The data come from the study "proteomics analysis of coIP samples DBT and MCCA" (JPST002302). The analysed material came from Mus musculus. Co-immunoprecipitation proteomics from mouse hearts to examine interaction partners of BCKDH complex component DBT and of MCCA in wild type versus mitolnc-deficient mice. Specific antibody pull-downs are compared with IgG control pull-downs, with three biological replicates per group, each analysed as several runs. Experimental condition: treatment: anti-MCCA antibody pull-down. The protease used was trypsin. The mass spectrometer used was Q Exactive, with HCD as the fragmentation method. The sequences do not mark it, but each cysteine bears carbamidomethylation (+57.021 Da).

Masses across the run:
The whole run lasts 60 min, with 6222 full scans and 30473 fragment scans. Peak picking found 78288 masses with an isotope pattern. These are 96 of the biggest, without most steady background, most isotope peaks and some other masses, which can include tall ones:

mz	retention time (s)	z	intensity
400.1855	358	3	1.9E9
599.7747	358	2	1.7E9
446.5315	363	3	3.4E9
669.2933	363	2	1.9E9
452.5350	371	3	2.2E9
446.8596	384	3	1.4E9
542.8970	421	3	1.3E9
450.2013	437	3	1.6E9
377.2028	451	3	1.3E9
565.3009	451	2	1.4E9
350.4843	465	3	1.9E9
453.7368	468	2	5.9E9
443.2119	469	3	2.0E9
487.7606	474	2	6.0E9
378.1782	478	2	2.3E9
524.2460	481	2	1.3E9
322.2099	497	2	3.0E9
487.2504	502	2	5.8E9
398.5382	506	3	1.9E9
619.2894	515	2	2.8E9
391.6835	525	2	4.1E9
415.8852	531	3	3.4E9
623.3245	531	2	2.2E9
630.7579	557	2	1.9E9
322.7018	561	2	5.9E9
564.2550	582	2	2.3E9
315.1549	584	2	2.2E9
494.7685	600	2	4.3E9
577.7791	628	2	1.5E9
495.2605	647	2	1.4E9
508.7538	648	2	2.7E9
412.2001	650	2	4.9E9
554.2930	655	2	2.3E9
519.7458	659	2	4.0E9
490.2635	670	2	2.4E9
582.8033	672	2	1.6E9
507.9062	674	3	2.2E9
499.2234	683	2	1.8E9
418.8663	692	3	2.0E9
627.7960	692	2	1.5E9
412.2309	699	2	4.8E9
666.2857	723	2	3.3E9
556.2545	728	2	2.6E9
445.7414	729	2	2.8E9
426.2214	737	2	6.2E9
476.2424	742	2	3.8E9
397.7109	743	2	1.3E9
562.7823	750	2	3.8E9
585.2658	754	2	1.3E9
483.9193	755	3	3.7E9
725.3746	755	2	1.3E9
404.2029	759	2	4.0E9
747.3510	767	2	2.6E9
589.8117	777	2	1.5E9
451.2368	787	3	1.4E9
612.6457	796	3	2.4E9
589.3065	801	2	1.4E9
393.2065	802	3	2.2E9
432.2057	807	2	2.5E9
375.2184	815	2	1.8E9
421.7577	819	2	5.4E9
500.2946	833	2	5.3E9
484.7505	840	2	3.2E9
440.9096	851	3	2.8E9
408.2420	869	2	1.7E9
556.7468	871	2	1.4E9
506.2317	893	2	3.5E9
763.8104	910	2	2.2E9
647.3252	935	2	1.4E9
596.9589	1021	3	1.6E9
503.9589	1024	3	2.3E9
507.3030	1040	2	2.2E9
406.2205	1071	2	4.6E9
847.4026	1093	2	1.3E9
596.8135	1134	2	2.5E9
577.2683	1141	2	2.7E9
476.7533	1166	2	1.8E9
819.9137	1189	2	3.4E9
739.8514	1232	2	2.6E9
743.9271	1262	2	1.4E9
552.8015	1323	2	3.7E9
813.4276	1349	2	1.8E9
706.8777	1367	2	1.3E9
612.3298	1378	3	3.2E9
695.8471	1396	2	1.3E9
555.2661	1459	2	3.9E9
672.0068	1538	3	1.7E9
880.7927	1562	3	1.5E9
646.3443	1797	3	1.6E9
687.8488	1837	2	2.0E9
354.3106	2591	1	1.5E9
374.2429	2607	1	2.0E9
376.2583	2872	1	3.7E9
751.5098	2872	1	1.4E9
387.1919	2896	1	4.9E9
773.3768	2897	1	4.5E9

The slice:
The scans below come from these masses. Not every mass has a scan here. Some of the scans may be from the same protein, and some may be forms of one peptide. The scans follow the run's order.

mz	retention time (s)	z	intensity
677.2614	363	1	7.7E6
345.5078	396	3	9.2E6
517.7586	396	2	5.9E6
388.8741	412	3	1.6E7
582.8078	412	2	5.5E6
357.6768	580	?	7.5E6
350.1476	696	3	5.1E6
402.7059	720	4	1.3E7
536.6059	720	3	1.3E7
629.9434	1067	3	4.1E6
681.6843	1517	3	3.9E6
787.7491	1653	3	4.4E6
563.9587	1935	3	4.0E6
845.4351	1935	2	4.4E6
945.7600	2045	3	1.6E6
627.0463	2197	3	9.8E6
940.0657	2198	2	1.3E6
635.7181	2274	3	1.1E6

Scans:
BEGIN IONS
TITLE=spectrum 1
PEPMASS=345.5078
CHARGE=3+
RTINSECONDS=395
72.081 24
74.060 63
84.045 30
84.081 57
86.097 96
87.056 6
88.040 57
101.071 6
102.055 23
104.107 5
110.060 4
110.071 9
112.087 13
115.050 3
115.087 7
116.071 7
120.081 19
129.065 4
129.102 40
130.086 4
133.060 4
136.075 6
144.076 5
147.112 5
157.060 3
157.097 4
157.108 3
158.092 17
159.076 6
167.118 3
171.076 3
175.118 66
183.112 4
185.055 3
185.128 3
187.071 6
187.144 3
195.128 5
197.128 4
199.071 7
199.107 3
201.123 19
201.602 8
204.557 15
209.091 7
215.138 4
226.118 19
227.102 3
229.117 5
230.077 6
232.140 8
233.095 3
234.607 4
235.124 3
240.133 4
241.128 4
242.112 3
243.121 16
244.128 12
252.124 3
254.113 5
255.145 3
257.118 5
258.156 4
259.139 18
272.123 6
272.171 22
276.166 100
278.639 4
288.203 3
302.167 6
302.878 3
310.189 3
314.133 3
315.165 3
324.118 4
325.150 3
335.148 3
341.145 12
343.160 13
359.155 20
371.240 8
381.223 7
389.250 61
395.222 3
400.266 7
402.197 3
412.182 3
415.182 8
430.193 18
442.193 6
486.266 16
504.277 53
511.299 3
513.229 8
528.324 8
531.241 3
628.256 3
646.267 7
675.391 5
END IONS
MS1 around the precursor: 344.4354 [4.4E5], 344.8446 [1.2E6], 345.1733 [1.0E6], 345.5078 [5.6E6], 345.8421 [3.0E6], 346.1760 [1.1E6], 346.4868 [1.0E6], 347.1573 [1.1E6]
Best match: DKDATDLTR
Reliability: 99%
Protein: Titin (Ttn, A2ASS6)
Identified fragments:
175.12,y1
276.17,y2
389.25,y3
195.13,y3²⁺
504.28,y4
244.13,b2
359.16,b3
430.19,b4
531.24,b5
646.27,b6
157.11,y1-H2O
158.09,y1-NH3
258.16,y2-H2O
259.14,y2-NH3
371.24,y3-H2O
486.27,y4-H2O
226.12,b2-H2O
227.10,b2-NH3
341.15,b3-H2O
171.08,b3-H2O²⁺
412.18,b4-H2O
513.23,b5-H2O
257.12,b5-H2O²⁺
628.26,b6-H2O
88.04,a1
402.20,a4
159.08,int. DA-CO
187.07,int. DA
187.14,int. LT-CO
197.13,int. LT-H2O
201.12,int. DL-CO
215.14,int. LT
229.12,int. DL
315.17,int. KDA
74.06,imm(T)
84.08,imm(K-NH3)
86.10,imm(L/I)
112.09,imm(R-NH3)

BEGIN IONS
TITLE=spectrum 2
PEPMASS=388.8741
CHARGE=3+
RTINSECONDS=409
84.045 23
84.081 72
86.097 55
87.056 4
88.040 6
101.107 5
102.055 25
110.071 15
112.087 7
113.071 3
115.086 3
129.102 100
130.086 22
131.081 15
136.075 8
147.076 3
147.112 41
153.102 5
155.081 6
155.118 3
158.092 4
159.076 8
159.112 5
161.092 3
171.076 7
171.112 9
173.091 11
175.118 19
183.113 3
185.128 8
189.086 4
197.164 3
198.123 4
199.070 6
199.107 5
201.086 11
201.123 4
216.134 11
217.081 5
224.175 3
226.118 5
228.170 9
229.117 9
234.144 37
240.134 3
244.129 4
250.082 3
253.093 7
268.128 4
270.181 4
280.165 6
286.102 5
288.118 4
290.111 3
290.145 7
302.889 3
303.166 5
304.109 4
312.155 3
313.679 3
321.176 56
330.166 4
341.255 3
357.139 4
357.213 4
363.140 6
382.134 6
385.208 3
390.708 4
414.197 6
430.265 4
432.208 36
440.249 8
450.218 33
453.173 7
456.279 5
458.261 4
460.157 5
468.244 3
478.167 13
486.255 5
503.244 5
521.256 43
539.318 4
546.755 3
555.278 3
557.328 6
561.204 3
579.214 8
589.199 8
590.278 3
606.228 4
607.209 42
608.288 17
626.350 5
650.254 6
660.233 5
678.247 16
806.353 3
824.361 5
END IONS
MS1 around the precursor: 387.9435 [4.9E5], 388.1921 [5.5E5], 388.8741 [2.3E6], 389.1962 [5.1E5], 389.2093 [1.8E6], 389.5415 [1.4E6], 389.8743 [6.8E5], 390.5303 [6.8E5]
Best match: VKIDTSAESSK
Reliability: 99%
Protein: Titin (Ttn, A2ASS6)
Identified fragments:
147.11,y1
234.14,y2
321.18,y3
161.09,y3²⁺
450.22,y4
521.26,y5
608.29,y6
824.36,y8
228.17,b2
341.26,b3
456.28,b4
557.33,b5
129.10,y1-H2O
130.09,y1-NH3
216.13,y2-H2O
303.17,y3-H2O
432.21,y4-H2O
503.24,y5-H2O
590.28,y6-H2O
806.35,y8-H2O
539.32,b5-H2O
626.35,b6-H2O
313.68,b6-H2O²⁺
288.12,int. SAE
312.16,int. IDT-H2O
330.17,int. IDT
357.21,int. KID
458.26,int. KIDT
84.05,imm(E-H2O)
84.08,imm(K-NH3)
86.10,imm(L/I)
88.04,imm(D)
101.11,imm(K)
102.06,imm(E)

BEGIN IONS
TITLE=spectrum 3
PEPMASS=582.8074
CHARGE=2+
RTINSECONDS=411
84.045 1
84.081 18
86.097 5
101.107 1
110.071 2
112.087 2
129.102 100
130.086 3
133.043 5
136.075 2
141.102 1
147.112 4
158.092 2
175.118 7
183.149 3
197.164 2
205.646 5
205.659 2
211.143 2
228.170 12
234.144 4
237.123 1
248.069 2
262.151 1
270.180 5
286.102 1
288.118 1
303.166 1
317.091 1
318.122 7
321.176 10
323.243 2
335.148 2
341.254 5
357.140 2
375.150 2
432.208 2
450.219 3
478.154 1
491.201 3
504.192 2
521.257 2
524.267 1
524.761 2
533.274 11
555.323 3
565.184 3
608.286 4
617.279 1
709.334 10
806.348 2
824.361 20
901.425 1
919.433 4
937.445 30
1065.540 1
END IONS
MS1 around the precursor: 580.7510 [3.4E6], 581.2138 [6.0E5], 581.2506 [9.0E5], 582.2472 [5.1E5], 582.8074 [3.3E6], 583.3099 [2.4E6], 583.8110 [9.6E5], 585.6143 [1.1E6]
The same neutral mass as scan 2, in a different charge state and at about the same time. The peaks in common include that scan's b3, y1, y2, y3, y4, y5, y6 and y8.
Best match: VKIDTSAESSK
Reliability: 99%
Protein: Titin (Ttn, A2ASS6)
Identified fragments:
147.11,y1
234.14,y2
321.18,y3
450.22,y4
521.26,y5
608.29,y6
709.33,y7
824.36,y8
937.45,y9
1065.54,y10
533.27,y10²⁺
228.17,b2
341.25,b3
129.10,y1-H2O
130.09,y1-NH3
303.17,y3-H2O
432.21,y4-H2O
806.35,y8-H2O
919.43,y9-H2O
524.27,y10-H2O²⁺
524.76,y10-NH3²⁺
211.14,b2-NH3
323.24,b3-H2O
288.12,int. SAE
375.15,int. DTSA
84.05,imm(E-H2O)
84.08,imm(K-NH3)
86.10,imm(L/I)
101.11,imm(K)

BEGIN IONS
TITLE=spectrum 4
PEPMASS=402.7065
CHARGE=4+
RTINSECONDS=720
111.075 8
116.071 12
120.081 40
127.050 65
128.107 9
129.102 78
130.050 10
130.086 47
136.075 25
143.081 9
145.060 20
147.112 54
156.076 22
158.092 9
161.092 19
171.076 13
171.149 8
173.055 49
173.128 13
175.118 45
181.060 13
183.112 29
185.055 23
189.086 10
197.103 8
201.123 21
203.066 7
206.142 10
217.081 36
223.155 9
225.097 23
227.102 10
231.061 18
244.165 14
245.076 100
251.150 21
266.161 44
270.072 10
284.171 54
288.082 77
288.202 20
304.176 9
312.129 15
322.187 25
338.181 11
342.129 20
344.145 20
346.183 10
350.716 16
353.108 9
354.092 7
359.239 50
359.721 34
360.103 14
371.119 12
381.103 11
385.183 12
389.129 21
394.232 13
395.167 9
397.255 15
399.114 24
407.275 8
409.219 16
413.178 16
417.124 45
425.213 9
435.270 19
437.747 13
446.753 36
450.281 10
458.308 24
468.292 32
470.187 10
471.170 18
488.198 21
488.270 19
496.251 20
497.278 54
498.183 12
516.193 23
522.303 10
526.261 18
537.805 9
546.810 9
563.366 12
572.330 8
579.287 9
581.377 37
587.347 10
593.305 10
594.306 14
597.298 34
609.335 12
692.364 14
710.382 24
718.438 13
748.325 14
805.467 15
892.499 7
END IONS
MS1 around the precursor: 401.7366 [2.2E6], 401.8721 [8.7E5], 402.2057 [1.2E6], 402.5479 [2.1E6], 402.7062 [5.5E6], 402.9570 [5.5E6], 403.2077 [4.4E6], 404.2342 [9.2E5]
Best match: GDDEVVTSSHLAIHK
Reliability: 99%
Protein: Titin (Ttn, A2ASS6)
Identified fragments:
147.11,y1
284.17,y2
397.26,y3
468.29,y4
581.38,y5
718.44,y6
359.72,y6²⁺
805.47,y7
892.50,y8
446.75,y8²⁺
497.28,y9²⁺
546.81,y10²⁺
173.06,b2
288.08,b3
417.12,b4
516.19,b5
129.10,y1-H2O
130.09,y1-NH3
266.16,y2-H2O
450.28,y4-H2O
394.23,y7-H2O²⁺
437.75,y8-H2O²⁺
488.27,y9-H2O²⁺
537.81,y10-H2O²⁺
270.07,b3-H2O
399.11,b4-H2O
498.18,b5-H2O
145.06,a2
389.13,a4
488.20,a5
312.13,int. SSH
322.19,int. HLA
338.18,int. SHL
344.15,int. DEV
360.10,int. DDE
409.22,int. SHLA
413.18,int. TSSH
425.21,int. SSHL
435.27,int. HLAI

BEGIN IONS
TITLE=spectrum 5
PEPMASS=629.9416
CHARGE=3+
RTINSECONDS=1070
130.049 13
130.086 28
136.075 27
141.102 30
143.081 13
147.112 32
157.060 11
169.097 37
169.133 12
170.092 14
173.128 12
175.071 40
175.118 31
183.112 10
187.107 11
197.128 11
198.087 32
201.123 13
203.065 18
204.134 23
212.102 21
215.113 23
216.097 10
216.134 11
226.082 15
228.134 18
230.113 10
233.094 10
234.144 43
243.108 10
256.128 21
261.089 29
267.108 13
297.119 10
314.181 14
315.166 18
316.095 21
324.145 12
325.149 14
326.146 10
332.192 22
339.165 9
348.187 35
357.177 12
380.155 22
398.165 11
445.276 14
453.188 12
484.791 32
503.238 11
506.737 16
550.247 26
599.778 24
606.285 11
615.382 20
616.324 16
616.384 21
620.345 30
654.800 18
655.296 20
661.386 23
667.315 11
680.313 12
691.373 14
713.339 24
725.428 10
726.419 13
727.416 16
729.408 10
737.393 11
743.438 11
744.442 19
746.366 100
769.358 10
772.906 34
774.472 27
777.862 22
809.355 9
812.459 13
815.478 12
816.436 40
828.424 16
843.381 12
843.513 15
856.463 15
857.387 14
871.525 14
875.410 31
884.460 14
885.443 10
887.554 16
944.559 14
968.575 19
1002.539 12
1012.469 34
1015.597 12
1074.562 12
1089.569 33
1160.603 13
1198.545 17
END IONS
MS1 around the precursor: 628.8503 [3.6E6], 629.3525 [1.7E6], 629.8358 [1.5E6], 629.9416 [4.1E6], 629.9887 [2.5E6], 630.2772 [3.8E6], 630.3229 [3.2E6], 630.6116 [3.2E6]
Best match: DSMEVQWHEPVSDGGSK
Reliability: 99%
Protein: Titin (Ttn, A2ASS6)
Identified fragments:
147.11,y1
234.14,y2
348.19,y4
550.25,y6
746.37,y8
875.41,y9
1012.47,y10
506.74,y10²⁺
1198.55,y11
599.78,y11²⁺
713.34,y13²⁺
777.86,y14²⁺
843.38,y15²⁺
203.07,b2
130.09,y1-NH3
216.13,y2-H2O
654.80,y12-H2O²⁺
655.30,y12-NH3²⁺
316.10,b3-H2O
175.07,a2
339.17,int. EVQ-H2O
357.18,int. EVQ
453.19,int. WHE
Looks chimeric with: IADFSTHLINK, charge 2, m/z 629.84; its peaks: y6 725.43, y7 812.46, b8 885.44, y9 1074.56

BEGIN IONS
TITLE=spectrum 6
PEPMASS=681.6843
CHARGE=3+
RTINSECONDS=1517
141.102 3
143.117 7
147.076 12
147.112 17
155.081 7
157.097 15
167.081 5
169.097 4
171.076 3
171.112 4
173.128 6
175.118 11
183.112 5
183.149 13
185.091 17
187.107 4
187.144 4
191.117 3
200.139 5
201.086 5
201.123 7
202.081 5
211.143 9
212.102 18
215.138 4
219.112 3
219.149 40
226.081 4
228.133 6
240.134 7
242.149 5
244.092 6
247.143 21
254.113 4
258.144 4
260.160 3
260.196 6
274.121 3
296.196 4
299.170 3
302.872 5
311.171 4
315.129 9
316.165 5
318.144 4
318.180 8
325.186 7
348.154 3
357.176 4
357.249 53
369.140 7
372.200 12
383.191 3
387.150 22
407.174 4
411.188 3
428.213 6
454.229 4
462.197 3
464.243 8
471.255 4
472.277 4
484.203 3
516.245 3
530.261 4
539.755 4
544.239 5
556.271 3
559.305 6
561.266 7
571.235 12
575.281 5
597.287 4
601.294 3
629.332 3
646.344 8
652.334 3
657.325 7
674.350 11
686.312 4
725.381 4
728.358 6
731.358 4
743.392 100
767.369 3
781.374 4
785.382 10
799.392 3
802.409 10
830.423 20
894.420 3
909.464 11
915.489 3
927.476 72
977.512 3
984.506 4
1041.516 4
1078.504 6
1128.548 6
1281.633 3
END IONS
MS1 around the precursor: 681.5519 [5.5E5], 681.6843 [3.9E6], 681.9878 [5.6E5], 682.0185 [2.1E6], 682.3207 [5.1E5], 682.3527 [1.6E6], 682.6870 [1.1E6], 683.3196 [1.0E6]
Best match: VFAENLAGLSNPSPSSDPIK
Reliability: 99%
Protein: Titin (Ttn, A2ASS6)
Identified fragments:
147.11,y1
260.20,y2
357.25,y3
472.28,y4
559.31,y5
646.34,y6
743.39,y7
372.20,y7²⁺
830.42,y8
927.48,y9
464.24,y9²⁺
1041.52,y10
1128.55,y11
247.14,b2
318.18,b3
561.27,b5
674.35,b6
802.41,b8
915.49,b9
725.38,y7-H2O
909.46,y9-H2O
556.27,y11-NH3²⁺
1281.63,y13-NH3
544.24,b5-NH3
657.33,b6-NH3
728.36,b7-NH3
785.38,b8-NH3
984.51,b10-H2O
219.15,a2
143.12,int. GL-CO
157.10,int. PS-CO
167.08,int. PS-H2O
171.11,int. GL
173.13,int. LS-CO
183.11,int. LS-H2O
183.15,int. PI-CO
185.09,int. PS
191.12,int. FA-CO
200.14,int. NL-CO
201.09,int. AE
201.12,int. LS
202.08,int. SN
211.14,int. PI
212.10,int. NP
219.11,int. FA
226.08,int. EN-H2O
228.13,int. NL
240.13,int. GLS-H2O
242.15,int. LAG
244.09,int. EN
258.14,int. GLS
299.17,int. NLA
315.13,int. AEN
348.15,int. FAE
357.18,int. ENL
387.15,int. PSSD
428.21,int. AENL
462.20,int. FAEN
484.20,int. PSSDP
571.24,int. PSPSSD
597.29,int. PSSDPI

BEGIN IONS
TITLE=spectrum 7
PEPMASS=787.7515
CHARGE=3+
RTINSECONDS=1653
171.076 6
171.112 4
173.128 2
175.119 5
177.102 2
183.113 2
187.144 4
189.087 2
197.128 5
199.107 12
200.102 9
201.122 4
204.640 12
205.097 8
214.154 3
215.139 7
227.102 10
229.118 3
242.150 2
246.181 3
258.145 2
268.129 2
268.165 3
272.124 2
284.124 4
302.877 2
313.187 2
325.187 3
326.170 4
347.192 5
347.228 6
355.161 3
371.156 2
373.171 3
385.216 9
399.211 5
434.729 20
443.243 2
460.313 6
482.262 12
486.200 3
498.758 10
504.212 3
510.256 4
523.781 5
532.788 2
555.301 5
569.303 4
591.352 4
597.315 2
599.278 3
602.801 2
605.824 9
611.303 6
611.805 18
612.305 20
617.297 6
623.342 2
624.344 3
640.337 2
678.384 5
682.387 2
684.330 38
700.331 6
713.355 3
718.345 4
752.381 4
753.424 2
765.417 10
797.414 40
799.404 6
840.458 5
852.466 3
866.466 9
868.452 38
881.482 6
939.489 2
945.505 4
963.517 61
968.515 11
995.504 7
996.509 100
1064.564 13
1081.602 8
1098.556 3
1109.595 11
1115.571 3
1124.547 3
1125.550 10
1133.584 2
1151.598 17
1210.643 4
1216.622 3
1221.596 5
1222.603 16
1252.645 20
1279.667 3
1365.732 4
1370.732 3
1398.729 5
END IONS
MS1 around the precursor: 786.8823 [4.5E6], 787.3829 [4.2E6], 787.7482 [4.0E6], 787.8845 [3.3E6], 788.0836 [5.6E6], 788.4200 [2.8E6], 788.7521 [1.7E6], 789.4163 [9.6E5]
Best match: DIRPSDIAQITSTPTSSMLTVK
Reliability: 99%
Protein: Titin (Ttn, A2ASS6)
Identified fragments:
246.18,y2
347.23,y3
460.31,y4
591.35,y5
678.38,y6
765.42,y7
866.47,y8
963.52,y9
482.26,y9²⁺
1064.56,y10
532.79,y10²⁺
1151.60,y11
1252.65,y12
1365.73,y13
229.12,b2
385.22,b3
569.30,b5
684.33,b6
797.41,b7
399.21,b7²⁺
868.45,b8
434.73,b8²⁺
996.51,b9
498.76,b9²⁺
1109.60,b10
555.30,b10²⁺
1210.64,b11
605.82,b11²⁺
1398.73,b13
945.51,y9-H2O
523.78,y10-H2O²⁺
1133.58,y11-H2O
597.32,b11-NH3²⁺
1279.67,b12-H2O
640.34,b12-H2O²⁺
201.12,a2
840.46,a8
968.52,a9
1081.60,a10
1370.73,a13
171.08,int. TS-H2O
171.11,int. TP-CO
187.14,int. IT-CO
189.09,int. TS
197.13,int. IT-H2O
199.11,int. TP
200.10,int. AQ
214.15,int. QI-CO
215.14,int. IT
242.15,int. QI
313.19,int. IAQ
373.17,int. PTSS
504.21,int. PTSSM
617.30,int. PTSSML
Looks chimeric with: FGFPEGSVELYAEK, charge 2, m/z 786.88; its peaks: b2 205.10, y3 347.19, y4 510.26, y5 623.34, y6 752.38, y9 995.50, y10 1124.55, y11 1221.60

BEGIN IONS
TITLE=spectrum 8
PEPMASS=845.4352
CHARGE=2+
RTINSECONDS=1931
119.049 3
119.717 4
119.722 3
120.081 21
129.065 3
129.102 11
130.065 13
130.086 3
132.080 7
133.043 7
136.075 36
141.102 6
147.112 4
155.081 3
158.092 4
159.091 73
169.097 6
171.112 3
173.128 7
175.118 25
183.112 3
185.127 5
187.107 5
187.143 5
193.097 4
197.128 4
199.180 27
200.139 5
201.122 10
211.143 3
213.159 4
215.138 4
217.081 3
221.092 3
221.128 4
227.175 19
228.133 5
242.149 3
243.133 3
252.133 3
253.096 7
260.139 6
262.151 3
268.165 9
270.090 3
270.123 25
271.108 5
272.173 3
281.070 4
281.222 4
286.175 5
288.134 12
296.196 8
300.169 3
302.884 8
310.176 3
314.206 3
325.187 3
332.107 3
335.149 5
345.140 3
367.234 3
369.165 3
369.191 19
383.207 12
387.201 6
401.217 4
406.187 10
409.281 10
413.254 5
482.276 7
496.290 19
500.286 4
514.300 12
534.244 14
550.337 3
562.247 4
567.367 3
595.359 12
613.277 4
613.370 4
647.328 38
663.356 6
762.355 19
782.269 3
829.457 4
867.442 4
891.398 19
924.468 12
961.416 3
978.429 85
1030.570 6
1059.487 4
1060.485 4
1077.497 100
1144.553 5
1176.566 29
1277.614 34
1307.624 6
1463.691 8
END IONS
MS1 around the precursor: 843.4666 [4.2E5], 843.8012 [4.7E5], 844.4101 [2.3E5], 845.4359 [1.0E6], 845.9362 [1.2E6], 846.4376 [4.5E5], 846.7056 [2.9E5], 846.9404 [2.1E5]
Best match: LLWTVVSEDIQACR
Reliability: 99%
Protein: Titin (Ttn, A2ASS6)
Identified fragments:
175.12,y1
335.15,y2
406.19,y3
534.24,y4
647.33,y5
762.36,y6
891.40,y7
978.43,y8
1077.50,y9
1176.57,y10
1277.61,y11
1463.69,y12
227.18,b2
413.25,b3
514.30,b4
613.37,b5
158.09,y1-NH3
1059.49,y9-H2O
496.29,b4-H2O
595.36,b5-H2O
199.18,a2
169.10,int. VS-H2O
173.13,int. TV-CO
183.11,int. TV-H2O
187.11,int. VS
201.12,int. TV
217.08,int. SE
242.15,int. IQ
260.14,int. WT-CO
268.17,int. VVS-H2O
270.12,int. WT-H2O
272.17,int. LW-CO
286.18,int. VVS
288.13,int. WT
300.17,int. LW
332.11,int. SED
369.19,int. WTV-H2O
383.21,int. LWT-H2O
387.20,int. WTV
401.22,int. LWT
500.29,int. LWTV
133.04,imm(C(cam))
159.09,imm(W)
1060.49,y9-H2O 13C

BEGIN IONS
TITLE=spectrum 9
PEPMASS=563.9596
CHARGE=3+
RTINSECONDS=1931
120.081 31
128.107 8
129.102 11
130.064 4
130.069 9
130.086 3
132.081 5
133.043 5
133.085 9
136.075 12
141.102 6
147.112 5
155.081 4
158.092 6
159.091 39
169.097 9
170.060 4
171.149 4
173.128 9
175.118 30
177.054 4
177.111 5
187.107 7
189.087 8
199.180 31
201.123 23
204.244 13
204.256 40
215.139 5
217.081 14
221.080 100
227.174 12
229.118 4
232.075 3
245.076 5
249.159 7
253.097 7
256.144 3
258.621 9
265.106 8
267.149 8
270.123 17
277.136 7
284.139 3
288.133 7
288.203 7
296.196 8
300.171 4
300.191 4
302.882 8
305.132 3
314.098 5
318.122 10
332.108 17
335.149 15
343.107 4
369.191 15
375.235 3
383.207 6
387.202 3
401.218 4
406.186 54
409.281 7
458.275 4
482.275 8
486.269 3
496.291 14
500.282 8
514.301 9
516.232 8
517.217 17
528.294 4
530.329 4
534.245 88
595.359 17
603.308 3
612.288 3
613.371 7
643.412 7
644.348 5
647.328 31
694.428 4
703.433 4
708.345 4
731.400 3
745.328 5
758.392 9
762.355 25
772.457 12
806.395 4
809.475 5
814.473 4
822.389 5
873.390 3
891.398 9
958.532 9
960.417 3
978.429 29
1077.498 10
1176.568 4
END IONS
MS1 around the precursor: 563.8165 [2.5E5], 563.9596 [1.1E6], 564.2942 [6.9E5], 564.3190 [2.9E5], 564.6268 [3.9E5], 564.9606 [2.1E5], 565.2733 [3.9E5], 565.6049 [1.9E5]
The same neutral mass as scan 8, in a different charge state and at about the same time. Recurring here: scan 8's y3, y4, y5, y6, y7, y8, y9 and y10.
Best match: LLWTVVSEDIQACR
Reliability: 99%
Protein: Titin (Ttn, A2ASS6)
Identified fragments:
175.12,y1
335.15,y2
406.19,y3
534.25,y4
647.33,y5
762.36,y6
891.40,y7
978.43,y8
1077.50,y9
1176.57,y10
227.17,b2
514.30,b4
613.37,b5
158.09,y1-NH3
318.12,y2-NH3
516.23,y4-H2O
517.22,y4-NH3
745.33,y6-NH3
873.39,y7-H2O
960.42,y8-H2O
496.29,b4-H2O
595.36,b5-H2O
694.43,b6-H2O
199.18,a2
169.10,int. VS-H2O
173.13,int. TV-CO
187.11,int. VS
189.09,int. SE-CO
201.12,int. TV
217.08,int. SE
229.12,int. DI
232.08,int. AC
245.08,int. ED
270.12,int. WT-H2O
288.13,int. WT
300.17,int. LW
300.19,int. TVV
314.10,int. SED-H2O
332.11,int. SED
369.19,int. WTV-H2O
383.21,int. LWT-H2O
387.20,int. WTV
401.22,int. LWT
486.27,int. WTVV
133.04,imm(C(cam))
159.09,imm(W)

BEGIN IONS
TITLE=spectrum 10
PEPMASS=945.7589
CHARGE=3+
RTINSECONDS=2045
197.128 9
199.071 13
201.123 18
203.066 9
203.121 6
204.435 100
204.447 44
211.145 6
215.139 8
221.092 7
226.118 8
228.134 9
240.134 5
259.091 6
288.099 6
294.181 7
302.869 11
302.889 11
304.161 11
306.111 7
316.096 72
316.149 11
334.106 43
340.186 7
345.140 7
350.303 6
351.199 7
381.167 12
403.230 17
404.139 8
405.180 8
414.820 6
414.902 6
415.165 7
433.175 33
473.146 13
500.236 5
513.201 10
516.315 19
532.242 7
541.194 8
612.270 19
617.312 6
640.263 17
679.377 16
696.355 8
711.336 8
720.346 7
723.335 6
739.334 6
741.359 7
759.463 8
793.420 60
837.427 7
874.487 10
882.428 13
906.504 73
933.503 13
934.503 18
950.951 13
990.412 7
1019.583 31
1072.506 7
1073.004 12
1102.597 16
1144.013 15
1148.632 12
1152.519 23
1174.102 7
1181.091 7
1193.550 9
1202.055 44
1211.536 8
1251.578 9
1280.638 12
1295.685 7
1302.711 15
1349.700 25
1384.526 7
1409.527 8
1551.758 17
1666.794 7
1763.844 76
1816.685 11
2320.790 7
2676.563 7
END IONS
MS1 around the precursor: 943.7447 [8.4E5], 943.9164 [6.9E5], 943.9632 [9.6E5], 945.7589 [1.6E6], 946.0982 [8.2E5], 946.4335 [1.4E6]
Best match: DSMVVCWGHPDSDGGSEIINYIVER
Reliability: 99%
Protein: Titin (Ttn, A2ASS6)
Identified fragments:
304.16,y2
403.23,y3
516.32,y4
679.38,y5
793.42,y6
906.50,y7
1019.58,y8
1148.63,y9
1349.70,y12
1551.76,y14
1666.79,y15
1763.84,y16
882.43,y16²⁺
950.95,y17²⁺
1072.51,y19²⁺
1152.52,y20²⁺
1202.06,y21²⁺
1251.58,y22²⁺
203.07,b2
334.11,b3
433.18,b4
532.24,b5
1816.69,b17
1144.01,y20-NH3²⁺
1193.55,y21-NH3²⁺
316.10,b3-H2O
415.17,b4-H2O
306.11,a3
405.18,a4
228.13,int. IN
381.17,int. WGH
404.14,int. CWG
541.19,int. CWGH
1073.00,y19²⁺ 13C

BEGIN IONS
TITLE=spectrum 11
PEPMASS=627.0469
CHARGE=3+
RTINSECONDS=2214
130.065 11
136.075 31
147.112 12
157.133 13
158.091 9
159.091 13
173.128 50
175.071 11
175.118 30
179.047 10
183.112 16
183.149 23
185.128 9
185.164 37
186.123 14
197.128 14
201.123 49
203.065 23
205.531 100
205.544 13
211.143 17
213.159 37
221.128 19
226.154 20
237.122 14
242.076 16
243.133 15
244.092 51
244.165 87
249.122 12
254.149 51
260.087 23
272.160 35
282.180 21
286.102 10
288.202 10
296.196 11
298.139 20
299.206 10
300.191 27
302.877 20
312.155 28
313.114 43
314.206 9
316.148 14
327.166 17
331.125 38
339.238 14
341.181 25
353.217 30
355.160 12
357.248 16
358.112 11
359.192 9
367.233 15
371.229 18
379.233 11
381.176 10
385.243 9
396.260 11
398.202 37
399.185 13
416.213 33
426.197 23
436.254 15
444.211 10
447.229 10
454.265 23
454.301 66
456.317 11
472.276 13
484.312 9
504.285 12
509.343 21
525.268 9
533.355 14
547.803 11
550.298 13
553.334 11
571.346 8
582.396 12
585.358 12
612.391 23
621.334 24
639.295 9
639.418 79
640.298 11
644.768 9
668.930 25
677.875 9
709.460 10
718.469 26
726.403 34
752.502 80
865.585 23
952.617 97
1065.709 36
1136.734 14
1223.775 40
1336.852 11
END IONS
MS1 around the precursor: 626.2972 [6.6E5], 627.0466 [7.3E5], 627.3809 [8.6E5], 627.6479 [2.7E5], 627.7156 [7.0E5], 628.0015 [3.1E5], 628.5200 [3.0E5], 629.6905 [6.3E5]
Best match: AGDSIVLSAISILGKPLPK
Reliability: 99%
Protein: Titin (Ttn, A2ASS6)
Identified fragments:
147.11,y1
244.17,y2
357.25,y3
454.30,y4
582.40,y5
639.42,y6
752.50,y7
865.59,y8
952.62,y9
1065.71,y10
533.36,y10²⁺
1136.73,y11
1223.78,y12
612.39,y12²⁺
1336.85,y13
668.93,y13²⁺
718.47,y14²⁺
244.09,b3
331.13,b4
444.21,b5
226.15,y2-H2O
339.24,y3-H2O
709.46,y14-H2O²⁺
313.11,b4-H2O
426.20,b5-H2O
525.27,b6-H2O
416.21,a5
242.08,int. GDS-H2O
254.15,int. LSA-H2O
260.09,int. GDS
272.16,int. LSA
282.18,int. SIV-H2O
296.20,int. ISI-H2O
298.14,int. DSI-H2O
299.21,int. LGK
300.19,int. SIV
314.21,int. ISI
316.15,int. DSI
359.19,int. SAIS
371.23,int. VLSA
385.24,int. LSAI
396.26,int. LGKP

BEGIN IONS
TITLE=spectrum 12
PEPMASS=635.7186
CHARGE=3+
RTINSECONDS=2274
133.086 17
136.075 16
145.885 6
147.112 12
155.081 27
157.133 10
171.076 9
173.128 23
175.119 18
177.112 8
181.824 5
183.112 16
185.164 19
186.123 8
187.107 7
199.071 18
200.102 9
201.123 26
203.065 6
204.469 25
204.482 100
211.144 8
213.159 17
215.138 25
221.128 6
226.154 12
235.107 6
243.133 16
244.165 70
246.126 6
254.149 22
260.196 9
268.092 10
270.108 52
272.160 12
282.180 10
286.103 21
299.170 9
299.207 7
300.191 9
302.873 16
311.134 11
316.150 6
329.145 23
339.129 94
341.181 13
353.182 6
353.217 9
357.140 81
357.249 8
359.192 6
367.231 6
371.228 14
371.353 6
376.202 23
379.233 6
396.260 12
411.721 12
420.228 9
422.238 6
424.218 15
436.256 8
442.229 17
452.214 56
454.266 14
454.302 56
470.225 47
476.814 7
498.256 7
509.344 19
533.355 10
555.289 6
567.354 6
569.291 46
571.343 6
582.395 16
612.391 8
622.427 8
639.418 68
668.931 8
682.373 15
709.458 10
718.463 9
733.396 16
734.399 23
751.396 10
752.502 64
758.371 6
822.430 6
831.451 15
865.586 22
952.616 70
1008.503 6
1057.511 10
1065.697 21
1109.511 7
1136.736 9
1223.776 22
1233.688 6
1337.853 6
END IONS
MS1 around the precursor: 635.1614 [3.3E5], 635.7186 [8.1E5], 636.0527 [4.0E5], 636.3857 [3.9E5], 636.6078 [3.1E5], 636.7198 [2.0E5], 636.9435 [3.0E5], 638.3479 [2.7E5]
Compared with scan 11, the neutral mass is about 26.02 Da heavier. Recurring here: scan 11's y9, y10, y10²⁺, y11, y12, y12²⁺, y13²⁺ and y14²⁺. Shifted by that mass: that scan's b3 to 270.11, b4 to 357.14, b5 to 470.23.
Best match: [Delta:H(2)C(2)]-AGDSIVLSAISILGKPLPK
Reliability: 90%
Protein: Titin (Ttn, A2ASS6)
Identified fragments:
147.11,y1
244.17,y2
357.25,y3
454.30,y4
582.40,y5
639.42,y6
752.50,y7
865.59,y8
952.62,y9
476.81,y9²⁺
1065.70,y10
533.36,y10²⁺
1136.74,y11
1223.78,y12
612.39,y12²⁺
668.93,y13²⁺
718.46,y14²⁺
155.08,b2
270.11,b3
357.14,b4
470.23,b5
569.29,b6
682.37,b7
226.15,y2-H2O
709.46,y14-H2O²⁺
339.13,b4-H2O
452.21,b5-H2O
751.40,b8-H2O
822.43,b9-H2O
329.15,a4
442.23,a5
173.13,int. SI-CO
183.11,int. SI-H2O
185.16,int. IV-CO
186.12,int. GK
201.12,int. SI
203.07,int. DS
211.14,int. PL
213.16,int. IV
254.15,int. LSA-H2O
272.16,int. LSA
282.18,int. SIV-H2O
299.21,int. LGK
300.19,int. SIV
316.15,int. DSI
359.19,int. SAIS
371.23,int. VLSA
396.26,int. LGKP

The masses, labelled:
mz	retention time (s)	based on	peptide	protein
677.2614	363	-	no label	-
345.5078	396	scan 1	DKDATDLTR	Ttn
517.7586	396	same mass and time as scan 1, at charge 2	DKDATDLTR	Ttn
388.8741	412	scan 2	VKIDTSAESSK	Ttn
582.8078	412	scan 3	VKIDTSAESSK	Ttn
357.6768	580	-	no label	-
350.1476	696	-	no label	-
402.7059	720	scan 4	GDDEVVTSSHLAIHK	Ttn
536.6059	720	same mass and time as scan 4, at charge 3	GDDEVVTSSHLAIHK	Ttn
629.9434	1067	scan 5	DSMEVQWHEPVSDGGSK	Ttn
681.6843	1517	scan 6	VFAENLAGLSNPSPSSDPIK	Ttn
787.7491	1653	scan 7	DIRPSDIAQITSTPTSSMLTVK	Ttn
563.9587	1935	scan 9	LLWTVVSEDIQACR	Ttn
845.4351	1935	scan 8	LLWTVVSEDIQACR	Ttn
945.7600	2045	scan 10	DSMVVCWGHPDSDGGSEIINYIVER	Ttn
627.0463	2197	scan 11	AGDSIVLSAISILGKPLPK	Ttn
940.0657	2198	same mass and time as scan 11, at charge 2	AGDSIVLSAISILGKPLPK	Ttn
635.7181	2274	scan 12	[Delta:H(2)C(2)]-AGDSIVLSAISILGKPLPK	Ttn

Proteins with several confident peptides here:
- Scans 1, 2, 3, 4, 5, 6, 7, 8, 9, 10, 11 and 12: 9 peptides of Titin (Ttn, A2ASS6). These scans cover residues 19566-19585, 20027-20035, 20039-20049, 20724-20738, 22181-22199, 22208-22229, 22306-22319, 23458-23482 and 24144-24160 of its 35213 residues.